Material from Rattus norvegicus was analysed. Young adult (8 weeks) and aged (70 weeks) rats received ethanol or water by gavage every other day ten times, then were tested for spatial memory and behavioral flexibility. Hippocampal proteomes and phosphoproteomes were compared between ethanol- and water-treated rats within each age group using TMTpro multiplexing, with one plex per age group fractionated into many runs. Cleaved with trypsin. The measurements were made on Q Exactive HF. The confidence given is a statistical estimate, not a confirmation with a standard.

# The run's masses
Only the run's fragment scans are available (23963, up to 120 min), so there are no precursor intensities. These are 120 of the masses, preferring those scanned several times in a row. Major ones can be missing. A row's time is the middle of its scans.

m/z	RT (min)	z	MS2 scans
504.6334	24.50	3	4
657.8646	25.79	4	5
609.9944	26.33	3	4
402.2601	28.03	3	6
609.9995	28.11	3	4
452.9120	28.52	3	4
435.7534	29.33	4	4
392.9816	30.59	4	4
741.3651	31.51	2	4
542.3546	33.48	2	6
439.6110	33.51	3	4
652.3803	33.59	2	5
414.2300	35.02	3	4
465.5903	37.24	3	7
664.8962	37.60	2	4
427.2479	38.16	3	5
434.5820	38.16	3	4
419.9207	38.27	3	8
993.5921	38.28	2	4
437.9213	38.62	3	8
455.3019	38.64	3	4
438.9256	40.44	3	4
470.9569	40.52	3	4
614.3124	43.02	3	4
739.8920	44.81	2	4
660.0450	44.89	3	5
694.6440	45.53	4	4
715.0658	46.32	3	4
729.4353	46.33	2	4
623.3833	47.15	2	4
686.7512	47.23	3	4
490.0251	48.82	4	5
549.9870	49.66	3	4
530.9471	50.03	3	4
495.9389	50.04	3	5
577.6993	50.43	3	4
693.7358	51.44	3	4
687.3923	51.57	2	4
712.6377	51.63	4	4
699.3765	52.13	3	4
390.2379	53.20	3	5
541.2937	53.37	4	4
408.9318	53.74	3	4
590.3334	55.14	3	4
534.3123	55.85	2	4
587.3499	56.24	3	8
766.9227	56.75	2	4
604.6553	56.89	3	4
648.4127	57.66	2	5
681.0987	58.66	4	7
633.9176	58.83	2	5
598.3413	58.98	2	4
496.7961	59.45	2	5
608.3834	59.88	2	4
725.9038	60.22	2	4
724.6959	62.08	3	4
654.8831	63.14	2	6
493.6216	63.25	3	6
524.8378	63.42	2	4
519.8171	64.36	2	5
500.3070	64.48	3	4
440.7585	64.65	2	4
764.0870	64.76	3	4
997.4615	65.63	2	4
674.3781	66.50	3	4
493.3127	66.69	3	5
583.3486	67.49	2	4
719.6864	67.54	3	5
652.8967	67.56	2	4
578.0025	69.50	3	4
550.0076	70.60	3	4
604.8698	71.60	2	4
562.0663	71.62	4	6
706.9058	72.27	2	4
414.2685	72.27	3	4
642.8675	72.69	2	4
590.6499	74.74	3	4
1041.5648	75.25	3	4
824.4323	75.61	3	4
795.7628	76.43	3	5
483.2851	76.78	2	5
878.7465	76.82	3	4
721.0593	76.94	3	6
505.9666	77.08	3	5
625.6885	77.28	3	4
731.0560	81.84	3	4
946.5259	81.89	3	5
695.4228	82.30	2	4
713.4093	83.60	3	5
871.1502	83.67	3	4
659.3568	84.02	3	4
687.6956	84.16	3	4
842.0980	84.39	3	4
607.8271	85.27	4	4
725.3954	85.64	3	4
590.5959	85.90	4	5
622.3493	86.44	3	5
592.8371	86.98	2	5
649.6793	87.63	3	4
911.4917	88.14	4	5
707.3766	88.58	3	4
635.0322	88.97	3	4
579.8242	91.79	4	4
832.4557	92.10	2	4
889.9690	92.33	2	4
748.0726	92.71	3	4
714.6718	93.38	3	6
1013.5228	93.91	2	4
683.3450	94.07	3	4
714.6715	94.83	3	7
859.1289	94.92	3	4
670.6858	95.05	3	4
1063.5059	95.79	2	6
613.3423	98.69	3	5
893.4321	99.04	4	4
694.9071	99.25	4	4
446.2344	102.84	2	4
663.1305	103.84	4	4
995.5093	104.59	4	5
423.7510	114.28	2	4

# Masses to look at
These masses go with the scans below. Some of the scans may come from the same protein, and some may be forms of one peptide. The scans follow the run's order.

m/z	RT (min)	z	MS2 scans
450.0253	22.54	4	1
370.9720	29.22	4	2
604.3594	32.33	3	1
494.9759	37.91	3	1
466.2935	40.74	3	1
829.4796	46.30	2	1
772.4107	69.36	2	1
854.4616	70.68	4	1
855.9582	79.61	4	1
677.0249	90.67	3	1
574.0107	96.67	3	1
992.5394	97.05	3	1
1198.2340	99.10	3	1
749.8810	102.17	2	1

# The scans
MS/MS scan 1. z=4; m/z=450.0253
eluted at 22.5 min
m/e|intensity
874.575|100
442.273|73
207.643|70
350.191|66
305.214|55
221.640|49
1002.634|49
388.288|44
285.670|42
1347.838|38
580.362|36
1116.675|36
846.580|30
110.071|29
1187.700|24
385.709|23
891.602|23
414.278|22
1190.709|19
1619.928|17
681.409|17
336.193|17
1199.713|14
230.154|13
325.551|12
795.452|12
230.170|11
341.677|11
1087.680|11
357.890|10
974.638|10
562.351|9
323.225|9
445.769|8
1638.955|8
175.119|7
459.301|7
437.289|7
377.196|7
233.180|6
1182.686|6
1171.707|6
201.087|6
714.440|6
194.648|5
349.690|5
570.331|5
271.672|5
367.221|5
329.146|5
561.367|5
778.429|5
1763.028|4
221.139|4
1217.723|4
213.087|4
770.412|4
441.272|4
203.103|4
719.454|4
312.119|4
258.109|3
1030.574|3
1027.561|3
Sequences that fit:
1. [+304.2071]-HK[+304.2071]QNTEK[+304.2071], secure
Protein: Zinc finger protein 638 (Zfp638, A0ABK0LYF2)
Matched peaks: 580.362 is y2 +EK[+304.2071], 681.409 is y3 +T, 795.452 is y4 +N, 442.273 is b1 +[+304.2071]-H, 221.640 is b1(2+), 874.575 is b2 +K[+304.2071], 1002.634 is b3 +Q, 1116.675 is b4 +N, 1217.723 is b5 +T, 562.351 is y2-H2O, 778.429 is y4-NH3, 1199.713 is b5-H2O, 414.278 is a1, 846.580 is a2, 974.638 is a3, 445.769 is precursor-NH3(4+), 561.367 is int(K[+304.2071]Q), 110.071 is Imm-H, 305.214 is intact tag

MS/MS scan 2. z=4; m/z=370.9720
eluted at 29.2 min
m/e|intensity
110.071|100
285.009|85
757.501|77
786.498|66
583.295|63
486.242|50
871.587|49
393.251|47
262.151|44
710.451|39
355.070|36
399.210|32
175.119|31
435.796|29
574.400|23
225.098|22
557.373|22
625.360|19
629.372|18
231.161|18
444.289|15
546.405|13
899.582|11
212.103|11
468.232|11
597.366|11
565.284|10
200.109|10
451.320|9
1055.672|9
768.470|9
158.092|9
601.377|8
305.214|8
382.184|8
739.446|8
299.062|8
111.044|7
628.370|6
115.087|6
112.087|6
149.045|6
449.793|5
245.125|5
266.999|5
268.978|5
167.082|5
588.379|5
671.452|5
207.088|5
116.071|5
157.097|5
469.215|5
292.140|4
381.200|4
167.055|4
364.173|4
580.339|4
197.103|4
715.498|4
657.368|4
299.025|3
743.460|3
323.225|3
Sequences that fit:
1. [+304.2071]-RLPNLPSHSR, secure
Protein: Zinc finger protein 638 (Zfp638, A0ABK0LYF2)
Matched peaks: 175.119 is y1 +R, 262.151 is y2 +S, 399.210 is y3 +H, 200.109 is y3(2+), 486.242 is y4 +S, 583.295 is y5 +P, 231.161 is b1(2+) +[+304.2071]-R, 574.400 is b2 +L, 671.452 is b3 +P, 393.251 is b4(2+) +N, 449.793 is b5(2+) +L, 158.092 is y1-NH3, 245.125 is y2-NH3, 381.200 is y3-H2O, 382.184 is y3-NH3, 468.232 is y4-H2O, 469.215 is y4-NH3, 565.284 is y5-H2O, 557.373 is b2-NH3, 768.470 is b4-NH3, 546.405 is a2, 197.103 is int(SH-CO), 207.088 is int(SH-H2O), 212.103 is int(PN), 225.098 is int(SH), 110.071 is Imm-H, 112.087 is Imm-R-NH3, 305.214 is intact tag

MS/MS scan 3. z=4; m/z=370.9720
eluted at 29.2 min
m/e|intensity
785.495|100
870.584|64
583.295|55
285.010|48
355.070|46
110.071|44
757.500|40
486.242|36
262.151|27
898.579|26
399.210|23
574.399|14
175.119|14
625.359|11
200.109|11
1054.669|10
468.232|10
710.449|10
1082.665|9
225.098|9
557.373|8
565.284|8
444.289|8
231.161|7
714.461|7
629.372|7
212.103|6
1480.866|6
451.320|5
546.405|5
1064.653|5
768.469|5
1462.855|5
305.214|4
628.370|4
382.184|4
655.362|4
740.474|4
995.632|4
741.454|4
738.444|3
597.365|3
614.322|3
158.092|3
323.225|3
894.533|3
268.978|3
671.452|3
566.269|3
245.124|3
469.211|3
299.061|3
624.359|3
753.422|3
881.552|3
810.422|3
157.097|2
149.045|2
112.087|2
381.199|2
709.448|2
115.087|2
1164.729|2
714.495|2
The same precursor as scan 2 and at about the same time. Shared peaks include scan 2's b2, b3, y1, y2, y3, y3(2+), y4 and y5.
Sequences that fit:
1. [+304.2071]-RLPNLPSHSR, secure
Protein: Zinc finger protein 638 (Zfp638, A0ABK0LYF2)
Matched peaks: 175.119 is y1 +R, 262.151 is y2 +S, 399.210 is y3 +H, 200.109 is y3(2+), 486.242 is y4 +S, 583.295 is y5 +P, 810.422 is y7 +NL, 231.161 is b1(2+) +[+304.2071]-R, 574.399 is b2 +L, 671.452 is b3 +P, 785.495 is b4 +N, 898.579 is b5 +L, 995.632 is b6 +P, 1082.665 is b7 +S, 158.092 is y1-NH3, 245.124 is y2-NH3, 381.199 is y3-H2O, 382.184 is y3-NH3, 468.232 is y4-H2O, 469.211 is y4-NH3, 565.284 is y5-H2O, 566.269 is y5-NH3, 557.373 is b2-NH3, 768.469 is b4-NH3, 881.552 is b5-NH3, 1064.653 is b7-H2O, 546.405 is a2, 757.500 is a4, 870.584 is a5, 1054.669 is a7, 1480.866 is precursor, 212.103 is int(PN), 225.098 is int(SH), 110.071 is Imm-H, 112.087 is Imm-R-NH3, 305.214 is intact tag

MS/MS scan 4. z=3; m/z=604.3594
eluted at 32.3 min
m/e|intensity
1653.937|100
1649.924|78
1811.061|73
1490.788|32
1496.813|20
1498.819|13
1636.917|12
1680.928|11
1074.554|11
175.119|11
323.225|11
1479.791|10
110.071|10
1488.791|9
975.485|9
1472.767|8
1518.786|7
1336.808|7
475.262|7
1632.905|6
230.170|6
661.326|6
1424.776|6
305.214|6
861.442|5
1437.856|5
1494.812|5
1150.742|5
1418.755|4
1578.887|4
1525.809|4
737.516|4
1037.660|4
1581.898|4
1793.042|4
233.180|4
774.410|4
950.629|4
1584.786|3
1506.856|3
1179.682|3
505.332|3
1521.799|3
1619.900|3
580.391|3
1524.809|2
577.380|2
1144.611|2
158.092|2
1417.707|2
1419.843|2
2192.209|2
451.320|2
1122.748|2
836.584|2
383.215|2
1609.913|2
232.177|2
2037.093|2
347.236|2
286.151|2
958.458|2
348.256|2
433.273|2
Sequences that fit:
1. [+304.2071]-K[+304.2071]VNSLGETAQR, secure
Protein: Spectrin alpha chain, non-erythrocytic 1 (Sptan1, P16086)
Matched peaks: 175.119 is y1 +R, 475.262 is y4 +TAQ, 661.326 is y6 +GE, 774.410 is y7 +L, 861.442 is y8 +S, 975.485 is y9 +N, 1074.554 is y10 +V, 737.516 is b1 +[+304.2071]-K[+304.2071], 836.584 is b2 +V, 950.629 is b3 +N, 1037.660 is b4 +S, 1150.742 is b5 +L, 1336.808 is b7 +GE, 1437.856 is b8 +T, 158.092 is y1-NH3, 286.151 is y2-NH3, 958.458 is y9-NH3, 1419.843 is b8-H2O, 1122.748 is a5, 1811.061 is precursor, 305.214 is intact tag

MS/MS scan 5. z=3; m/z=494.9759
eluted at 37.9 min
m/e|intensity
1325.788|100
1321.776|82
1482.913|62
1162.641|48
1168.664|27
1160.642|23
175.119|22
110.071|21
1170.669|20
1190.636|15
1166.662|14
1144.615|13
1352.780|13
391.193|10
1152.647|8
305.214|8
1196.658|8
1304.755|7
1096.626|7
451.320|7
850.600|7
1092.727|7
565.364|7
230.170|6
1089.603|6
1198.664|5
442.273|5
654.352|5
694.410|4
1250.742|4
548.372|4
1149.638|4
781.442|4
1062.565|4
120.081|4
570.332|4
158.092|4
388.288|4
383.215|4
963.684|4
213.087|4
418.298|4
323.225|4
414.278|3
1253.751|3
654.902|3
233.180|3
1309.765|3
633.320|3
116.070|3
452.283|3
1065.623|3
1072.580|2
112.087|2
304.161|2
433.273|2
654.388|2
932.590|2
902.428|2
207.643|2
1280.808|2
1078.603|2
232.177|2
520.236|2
Sequences that fit:
1. [+304.2071]-LK[+304.2071]LESER, uncertain
2. [+304.2071]-IK[+304.2071]LESER, uncertain
These differ only by I and L, which have the same mass.
Protein: Guanylate binding protein 1 (Gbp1, A0A8I6GE08)
Matched peaks for the leading candidate: 175.119 is y1 +R, 304.161 is y2 +E, 391.193 is y3 +S, 520.236 is y4 +E, 633.320 is y5 +L, 1065.623 is y6 +K[+304.2071], 418.298 is b1 +[+304.2071]-L, 850.600 is b2 +K[+304.2071], 963.684 is b3 +L, 1092.727 is b4 +E, 654.902 is b6(2+) +SE, 158.092 is y1-NH3, 1482.913 is precursor, 112.087 is Imm-R-NH3, 305.214 is intact tag

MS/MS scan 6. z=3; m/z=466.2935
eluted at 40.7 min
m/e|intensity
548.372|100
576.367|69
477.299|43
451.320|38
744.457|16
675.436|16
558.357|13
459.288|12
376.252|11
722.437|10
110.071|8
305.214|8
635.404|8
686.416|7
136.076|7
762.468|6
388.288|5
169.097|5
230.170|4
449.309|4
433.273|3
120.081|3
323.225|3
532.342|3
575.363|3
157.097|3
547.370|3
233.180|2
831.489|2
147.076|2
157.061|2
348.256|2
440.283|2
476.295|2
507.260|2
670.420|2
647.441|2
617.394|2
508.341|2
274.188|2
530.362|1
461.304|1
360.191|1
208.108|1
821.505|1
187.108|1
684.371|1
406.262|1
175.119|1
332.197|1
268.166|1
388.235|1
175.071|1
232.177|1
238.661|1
Sequences that fit:
1. [+304.2071]-ATVVSSPK[+304.2071], secure
Protein: Zinc finger protein 638 (Zfp638, A0ABK0LYF2)
Matched peaks: 451.320 is y1 +K[+304.2071], 548.372 is y2 +P, 635.404 is y3 +S, 722.437 is y4 +S, 821.505 is y5 +V, 376.252 is b1 +[+304.2071]-A, 477.299 is b2 +T, 576.367 is b3 +V, 675.436 is b4 +V, 762.468 is b5 +S, 530.362 is y2-H2O, 617.394 is y3-H2O, 459.288 is b2-H2O, 558.357 is b3-H2O, 744.457 is b5-H2O, 831.489 is b6-H2O, 348.256 is a1, 449.309 is a2, 647.441 is a4, 147.076 is int(SS-CO), 157.061 is int(SS-H2O), 169.097 is int(VS-H2O), 175.071 is int(SS), 187.108 is int(VS), 305.214 is intact tag

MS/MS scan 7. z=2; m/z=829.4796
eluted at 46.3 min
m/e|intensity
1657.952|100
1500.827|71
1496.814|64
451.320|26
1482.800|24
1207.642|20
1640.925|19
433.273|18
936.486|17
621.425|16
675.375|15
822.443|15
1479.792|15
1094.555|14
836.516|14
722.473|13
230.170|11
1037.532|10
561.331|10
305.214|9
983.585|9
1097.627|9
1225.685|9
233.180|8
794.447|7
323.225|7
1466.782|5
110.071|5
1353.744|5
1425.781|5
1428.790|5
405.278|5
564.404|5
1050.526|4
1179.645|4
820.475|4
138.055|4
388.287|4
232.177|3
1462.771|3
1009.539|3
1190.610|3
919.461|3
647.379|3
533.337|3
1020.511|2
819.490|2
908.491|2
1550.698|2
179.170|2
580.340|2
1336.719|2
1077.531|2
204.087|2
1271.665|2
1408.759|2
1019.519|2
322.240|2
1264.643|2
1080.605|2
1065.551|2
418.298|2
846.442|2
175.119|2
Sequences that fit:
1. [+304.2071]-QQNFNTGIK[+304.2071], secure
Protein: Spectrin alpha chain, non-erythrocytic 1 (Sptan1, P16086)
Matched peaks: 451.320 is y1 +K[+304.2071], 564.404 is y2 +I, 621.425 is y3 +G, 722.473 is y4 +T, 836.516 is y5 +N, 983.585 is y6 +F, 1097.627 is y7 +N, 1225.685 is y8 +Q, 433.273 is b1 +[+304.2071]-Q, 561.331 is b2 +Q, 675.375 is b3 +N, 822.443 is b4 +F, 936.486 is b5 +N, 1037.532 is b6 +T, 1094.555 is b7 +G, 1207.642 is b8 +I, 819.490 is y5-NH3, 1080.605 is y7-NH3, 919.461 is b5-NH3, 1019.519 is b6-H2O, 1020.511 is b6-NH3, 1077.531 is b7-NH3, 1190.610 is b8-NH3, 405.278 is a1, 533.337 is a2, 647.379 is a3, 794.447 is a4, 908.491 is a5, 1009.539 is a6, 1179.645 is a8, 820.475 is precursor-H2O(2+), 1657.952 is precursor, 305.214 is intact tag

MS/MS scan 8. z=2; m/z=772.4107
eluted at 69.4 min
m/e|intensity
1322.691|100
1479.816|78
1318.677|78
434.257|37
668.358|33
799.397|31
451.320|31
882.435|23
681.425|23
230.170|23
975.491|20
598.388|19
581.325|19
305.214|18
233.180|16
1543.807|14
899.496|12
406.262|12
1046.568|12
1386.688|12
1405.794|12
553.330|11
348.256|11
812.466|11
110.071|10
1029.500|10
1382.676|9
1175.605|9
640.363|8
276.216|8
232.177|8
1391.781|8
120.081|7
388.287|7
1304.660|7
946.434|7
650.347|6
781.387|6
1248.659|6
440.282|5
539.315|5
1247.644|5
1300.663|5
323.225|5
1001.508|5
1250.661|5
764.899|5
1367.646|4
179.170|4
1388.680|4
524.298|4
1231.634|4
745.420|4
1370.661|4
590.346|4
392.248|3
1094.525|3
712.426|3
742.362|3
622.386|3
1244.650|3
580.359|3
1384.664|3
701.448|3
Sequences that fit:
1. [+304.2071]-EFSMM[+15.9949]FK[+304.2071], secure
Protein: Spectrin alpha chain, non-erythrocytic 1 (Sptan1, P16086)
Matched peaks: 451.320 is y1 +K[+304.2071], 598.388 is y2 +F, 745.420 is y3 +M[+15.9949], 434.257 is b1 +[+304.2071]-E, 581.325 is b2 +F, 668.358 is b3 +S, 799.397 is b4 +M, 946.434 is b5 +M[+15.9949], 681.425 is y3-CH4SO, 812.466 is y4-CH4SO, 899.496 is y5-CH4SO, 1046.568 is y6-CH4SO, 650.347 is b3-H2O, 781.387 is b4-H2O, 882.435 is b5-CH4SO, 1029.500 is b6-CH4SO, 406.262 is a1, 553.330 is a2, 640.363 is a3, 1543.807 is precursor, 120.081 is Imm-F, 305.214 is intact tag

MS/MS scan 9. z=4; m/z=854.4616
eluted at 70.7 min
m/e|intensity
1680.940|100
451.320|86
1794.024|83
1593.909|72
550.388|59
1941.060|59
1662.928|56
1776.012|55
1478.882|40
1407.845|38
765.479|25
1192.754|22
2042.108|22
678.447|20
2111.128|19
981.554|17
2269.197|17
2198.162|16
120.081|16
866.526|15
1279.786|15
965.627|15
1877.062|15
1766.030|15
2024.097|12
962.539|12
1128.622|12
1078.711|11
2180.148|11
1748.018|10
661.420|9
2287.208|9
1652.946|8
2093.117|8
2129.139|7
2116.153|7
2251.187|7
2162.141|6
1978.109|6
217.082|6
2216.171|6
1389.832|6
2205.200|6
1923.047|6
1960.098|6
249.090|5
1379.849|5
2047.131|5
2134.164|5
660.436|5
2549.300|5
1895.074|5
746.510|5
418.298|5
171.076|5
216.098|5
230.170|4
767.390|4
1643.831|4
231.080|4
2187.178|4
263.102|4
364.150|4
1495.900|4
Sequences that fit:
1. [+304.2071]-LK[+304.2071]DLNSQADSLM[+15.9949]TSSAFDTSQVK[+304.2071], secure
Protein: Spectrin alpha chain, non-erythrocytic 1 (Sptan1, P16086)
Matched peaks: 451.320 is y1 +K[+304.2071], 550.388 is y2 +V, 678.447 is y3 +Q, 765.479 is y4 +S, 866.526 is y5 +T, 981.554 is y6 +D, 1128.622 is y7 +F, 418.298 is b1 +[+304.2071]-L, 965.627 is b3 +K[+304.2071]D, 1078.711 is b4 +L, 1192.754 is b5 +N, 1279.786 is b6 +S, 1407.845 is b7 +Q, 1478.882 is b8 +A, 1593.909 is b9 +D, 1680.940 is b10 +S, 1794.024 is b11 +L, 1941.060 is b12 +M[+15.9949], 2042.108 is b13 +T, 2129.139 is b14 +S, 2216.171 is b15 +S, 2287.208 is b16 +A, 2549.300 is b18 +FD, 660.436 is y3-H2O, 661.420 is y3-NH3, 1389.832 is b7-H2O, 1662.928 is b10-H2O, 1776.012 is b11-H2O, 1877.062 is b12-CH4SO, 1923.047 is b12-H2O, 1978.109 is b13-CH4SO, 2024.097 is b13-H2O, 2111.128 is b14-H2O, 2198.162 is b15-H2O, 2269.197 is b16-H2O, 1379.849 is a7, 1652.946 is a10, 1766.030 is a11, 216.098 is int(SQ), 217.082 is int(DT), 231.080 is int(M[+15.9949]T-H2O), 249.090 is int(M[+15.9949]T), 263.102 is int(FD), 364.150 is int(FDT), 120.081 is Imm-F

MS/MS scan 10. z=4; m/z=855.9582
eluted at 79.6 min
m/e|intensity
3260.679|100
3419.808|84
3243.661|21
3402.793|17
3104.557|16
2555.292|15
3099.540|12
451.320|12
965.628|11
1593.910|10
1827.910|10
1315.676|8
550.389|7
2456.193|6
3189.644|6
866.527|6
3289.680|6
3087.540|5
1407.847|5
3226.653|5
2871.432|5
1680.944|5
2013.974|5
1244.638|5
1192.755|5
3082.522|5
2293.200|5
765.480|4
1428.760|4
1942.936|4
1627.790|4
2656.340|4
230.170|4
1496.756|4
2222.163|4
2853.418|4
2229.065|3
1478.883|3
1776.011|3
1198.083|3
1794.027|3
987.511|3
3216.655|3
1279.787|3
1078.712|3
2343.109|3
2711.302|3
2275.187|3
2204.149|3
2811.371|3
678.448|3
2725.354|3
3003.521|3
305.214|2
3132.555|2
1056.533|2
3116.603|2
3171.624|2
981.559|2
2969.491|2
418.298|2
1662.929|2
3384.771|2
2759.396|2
Sequences that fit: none found

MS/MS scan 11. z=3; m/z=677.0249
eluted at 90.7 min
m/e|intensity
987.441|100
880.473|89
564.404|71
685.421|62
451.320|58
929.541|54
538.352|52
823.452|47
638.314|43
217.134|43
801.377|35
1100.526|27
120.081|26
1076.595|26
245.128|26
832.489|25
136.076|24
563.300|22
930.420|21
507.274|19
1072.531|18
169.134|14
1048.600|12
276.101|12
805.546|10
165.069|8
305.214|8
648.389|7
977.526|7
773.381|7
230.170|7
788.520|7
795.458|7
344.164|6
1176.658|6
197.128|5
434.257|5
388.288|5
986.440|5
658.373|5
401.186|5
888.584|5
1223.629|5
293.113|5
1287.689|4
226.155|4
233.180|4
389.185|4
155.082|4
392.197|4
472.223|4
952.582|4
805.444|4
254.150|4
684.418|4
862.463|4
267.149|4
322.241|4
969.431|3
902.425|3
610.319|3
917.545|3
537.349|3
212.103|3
Sequences that fit:
1. [+304.2071]-SDMYEGLPFFSK[+304.2071], secure
Protein: Calcium-independent phospholipase A2-gamma (Pnpla8, D3ZRC4)
Matched peaks: 451.320 is y1 +K[+304.2071], 538.352 is y2 +S, 685.421 is y3 +F, 832.489 is y4 +F, 929.541 is y5 +P, 507.274 is b2 +[+304.2071]-SD, 638.314 is b3 +M, 801.377 is b4 +Y, 930.420 is b5 +E, 987.441 is b6 +G, 1100.526 is b7 +L, 969.431 is b6-H2O, 610.319 is a3, 773.381 is a4, 902.425 is a5, 1072.531 is a7, 217.134 is int(PF-CO), 245.128 is int(PF), 293.113 is int(YE), 392.197 is int(PFF), 120.081 is Imm-F, 136.076 is Imm-Y, 305.214 is intact tag

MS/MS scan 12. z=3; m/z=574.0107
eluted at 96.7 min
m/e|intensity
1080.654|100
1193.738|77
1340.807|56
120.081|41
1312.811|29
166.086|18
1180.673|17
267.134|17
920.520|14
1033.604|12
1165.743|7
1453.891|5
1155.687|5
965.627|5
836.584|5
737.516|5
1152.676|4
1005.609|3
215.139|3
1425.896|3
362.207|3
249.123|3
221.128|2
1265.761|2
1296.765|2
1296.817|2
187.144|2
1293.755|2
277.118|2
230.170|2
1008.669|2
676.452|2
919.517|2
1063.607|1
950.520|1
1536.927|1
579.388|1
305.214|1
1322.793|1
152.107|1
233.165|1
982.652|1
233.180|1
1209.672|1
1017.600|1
Sequences that fit:
1. [+304.2071]-K[+304.2071]VEDLFLTF, secure
Protein: Spectrin alpha chain, non-erythrocytic 1 (Sptan1, P16086)
Matched peaks: 166.086 is y1 +F, 267.134 is y2 +T, 737.516 is b1 +[+304.2071]-K[+304.2071], 836.584 is b2 +V, 965.627 is b3 +E, 1080.654 is b4 +D, 1193.738 is b5 +L, 1340.807 is b6 +F, 1453.891 is b7 +L, 249.123 is y2-H2O, 362.207 is y3-H2O, 1322.793 is b6-H2O, 1536.927 is b8-H2O, 1165.743 is a5, 1312.811 is a6, 1425.896 is a7, 187.144 is int(LT-CO), 215.139 is int(LT), 120.081 is Imm-F, 305.214 is intact tag

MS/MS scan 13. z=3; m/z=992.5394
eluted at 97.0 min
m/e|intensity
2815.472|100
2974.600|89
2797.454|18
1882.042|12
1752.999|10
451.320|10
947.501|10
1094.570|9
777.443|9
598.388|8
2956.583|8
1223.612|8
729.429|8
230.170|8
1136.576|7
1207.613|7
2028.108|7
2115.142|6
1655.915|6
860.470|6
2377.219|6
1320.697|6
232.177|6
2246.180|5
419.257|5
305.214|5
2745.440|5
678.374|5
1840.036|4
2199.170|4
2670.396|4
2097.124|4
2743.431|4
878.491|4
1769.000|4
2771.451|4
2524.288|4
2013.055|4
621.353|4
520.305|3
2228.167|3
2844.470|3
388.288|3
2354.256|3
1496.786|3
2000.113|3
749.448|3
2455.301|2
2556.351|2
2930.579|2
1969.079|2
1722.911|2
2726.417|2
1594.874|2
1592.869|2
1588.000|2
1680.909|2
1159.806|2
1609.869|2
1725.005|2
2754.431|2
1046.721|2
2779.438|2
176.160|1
Sequences that fit:
1. [+304.2071]-NTTGVTEEALK[+304.2071]EFSMMFK[+304.2071], secure
Protein: Spectrin alpha chain, non-erythrocytic 1 (Sptan1, P16086)
Matched peaks: 451.320 is y1 +K[+304.2071], 598.388 is y2 +F, 729.429 is y3 +M, 860.470 is y4 +M, 947.501 is y5 +S, 1094.570 is y6 +F, 1223.612 is y7 +E, 1655.915 is y8 +K[+304.2071], 1769.000 is y9 +L, 1840.036 is y10 +A, 1969.079 is y11 +E, 2199.170 is y13 +TE, 419.257 is b1 +[+304.2071]-N, 520.305 is b2 +T, 621.353 is b3 +T, 678.374 is b4 +G, 777.443 is b5 +V, 878.491 is b6 +T, 1136.576 is b8 +EE, 1207.613 is b9 +A, 1320.697 is b10 +L, 1752.999 is b11 +K[+304.2071], 1882.042 is b12 +E, 749.448 is a5, 1725.005 is a11, 305.214 is intact tag

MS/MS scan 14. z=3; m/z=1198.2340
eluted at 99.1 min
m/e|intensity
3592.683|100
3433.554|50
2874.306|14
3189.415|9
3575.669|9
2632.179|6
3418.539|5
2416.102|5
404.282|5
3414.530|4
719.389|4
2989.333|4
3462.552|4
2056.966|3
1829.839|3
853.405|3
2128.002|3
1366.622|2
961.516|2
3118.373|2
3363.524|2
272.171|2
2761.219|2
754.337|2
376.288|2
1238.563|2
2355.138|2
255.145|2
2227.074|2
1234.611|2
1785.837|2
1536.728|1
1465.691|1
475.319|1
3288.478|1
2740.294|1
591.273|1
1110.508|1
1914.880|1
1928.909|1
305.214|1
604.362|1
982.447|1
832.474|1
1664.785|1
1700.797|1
Sequences that fit:
1. [+304.2071]-VAEDLESEGLMAEEVQAVQQQEVYGMMPR, carrying a sodium ion in place of a proton (+21.982 Da) at an undetermined site, probable
Protein: Spectrin alpha chain, non-erythrocytic 1 (Sptan1, P16086)
Matched peaks: 272.171 is y2 +PR, 591.273 is y5 +GMM, 754.337 is y6 +Y, 853.405 is y7 +V, 982.447 is y8 +E, 1110.508 is y9 +Q, 1238.563 is y10 +Q, 1366.622 is y11 +Q, 1465.691 is y12 +V, 1536.728 is y13 +A, 1664.785 is y14 +Q, 1914.880 is y16 +E[+21.9819]V, 2416.102 is y21, 2632.179 is y23 +SE, 2761.219 is y24 +E, 2874.306 is y25 +L, 2989.333 is y26 +D, 3118.373 is y27 +E, 3189.415 is y28 +A, 404.282 is b1 +[+304.2071]-V, 475.319 is b2 +A, 604.362 is b3 +E, 719.389 is b4 +D, 832.474 is b5 +L, 961.516 is b6 +E, 1234.611 is b9 +SEG, 1829.839 is b14, 1928.909 is b15 +V, 2056.966 is b16 +Q, 2128.002 is b17 +A, 2227.074 is b18 +V, 2355.138 is b19 +Q, 2740.294 is b22 +QQE, 255.145 is y2-NH3, 376.288 is a1, 3592.683 is precursor, 305.214 is intact tag

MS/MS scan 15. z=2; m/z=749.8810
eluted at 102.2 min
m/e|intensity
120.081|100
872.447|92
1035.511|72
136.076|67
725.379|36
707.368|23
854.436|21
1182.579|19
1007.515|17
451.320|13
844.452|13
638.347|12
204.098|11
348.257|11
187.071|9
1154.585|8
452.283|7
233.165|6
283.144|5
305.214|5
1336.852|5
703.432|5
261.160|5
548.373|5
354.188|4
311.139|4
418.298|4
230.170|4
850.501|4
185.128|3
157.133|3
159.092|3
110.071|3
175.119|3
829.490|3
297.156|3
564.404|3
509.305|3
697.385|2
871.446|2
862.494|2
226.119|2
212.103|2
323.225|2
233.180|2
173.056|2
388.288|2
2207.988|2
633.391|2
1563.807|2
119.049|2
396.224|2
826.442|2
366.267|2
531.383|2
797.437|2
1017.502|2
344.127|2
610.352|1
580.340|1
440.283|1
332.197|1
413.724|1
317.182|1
Sequences that fit:
1. [+304.2071]-FGESFYFLAN, secure
Protein: Calcium-independent phospholipase A2-gamma (Pnpla8, D3ZRC4)
Matched peaks: 204.098 is y2 +AN, 317.182 is y3 +L, 452.283 is b1 +[+304.2071]-F, 509.305 is b2 +G, 638.347 is b3 +E, 725.379 is b4 +S, 872.447 is b5 +F, 1035.511 is b6 +Y, 1182.579 is b7 +F, 187.071 is y2-NH3, 707.368 is b4-H2O, 854.436 is b5-H2O, 1017.502 is b6-H2O, 610.352 is a3, 697.385 is a4, 844.452 is a5, 1007.515 is a6, 1154.585 is a7, 157.133 is int(LA-CO), 185.128 is int(LA), 233.165 is int(FL-CO), 261.160 is int(FL), 283.144 is int(FY-CO), 311.139 is int(FY), 332.197 is int(FLA), 120.081 is Imm-F, 136.076 is Imm-Y, 305.214 is intact tag

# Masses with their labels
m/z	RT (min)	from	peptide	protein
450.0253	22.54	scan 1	[+304.2071]-HK[+304.2071]QNTEK[+304.2071]	Zfp638
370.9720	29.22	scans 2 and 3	[+304.2071]-RLPNLPSHSR	Zfp638
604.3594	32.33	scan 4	[+304.2071]-K[+304.2071]VNSLGETAQR	Sptan1
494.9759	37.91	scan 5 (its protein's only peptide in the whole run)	[+304.2071]-LK[+304.2071]LESER (I or L uncertain)	Gbp1 (rests on one peptide)
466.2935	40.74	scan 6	[+304.2071]-ATVVSSPK[+304.2071]	Zfp638
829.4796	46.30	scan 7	[+304.2071]-QQNFNTGIK[+304.2071]	Sptan1
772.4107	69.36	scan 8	[+304.2071]-EFSMM[+15.9949]FK[+304.2071]	Sptan1
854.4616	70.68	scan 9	[+304.2071]-LK[+304.2071]DLNSQADSLM[+15.9949]TSSAFDTSQVK[+304.2071]	Sptan1
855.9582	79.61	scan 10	not assigned	-
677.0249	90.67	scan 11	[+304.2071]-SDMYEGLPFFSK[+304.2071]	Pnpla8
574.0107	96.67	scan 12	[+304.2071]-K[+304.2071]VEDLFLTF	Sptan1
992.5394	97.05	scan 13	[+304.2071]-NTTGVTEEALK[+304.2071]EFSMMFK[+304.2071]	Sptan1
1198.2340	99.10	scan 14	[+304.2071]-VAEDLESEGLMAEEVQAVQQQEVYGMMPR + a sodium ion in place of a proton (+21.982 Da) (site open)	Sptan1
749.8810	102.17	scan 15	[+304.2071]-FGESFYFLAN	Pnpla8

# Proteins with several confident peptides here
- Scans 1, 2, 3 and 6: 3 peptides of Zinc finger protein 638 (Zfp638, A0ABK0LYF2). These scans cover residues 281-290, 1486-1493 and 1991-1997 of its 2017 residues.
- Scans 4, 7, 8, 9, 12, 13 and 14: 7 peptides of Spectrin alpha chain, non-erythrocytic 1 (Sptan1, P16086). These scans cover residues 1153-1181, 1288-1298, 1660-1668, 1714-1736, 2088-2096 and 2316-2333 of its 2472 residues.
- Scans 11 and 15: 2 peptides of Calcium-independent phospholipase A2-gamma (Pnpla8, D3ZRC4). These scans cover residues 198-207 and 764-775 of its 776 residues.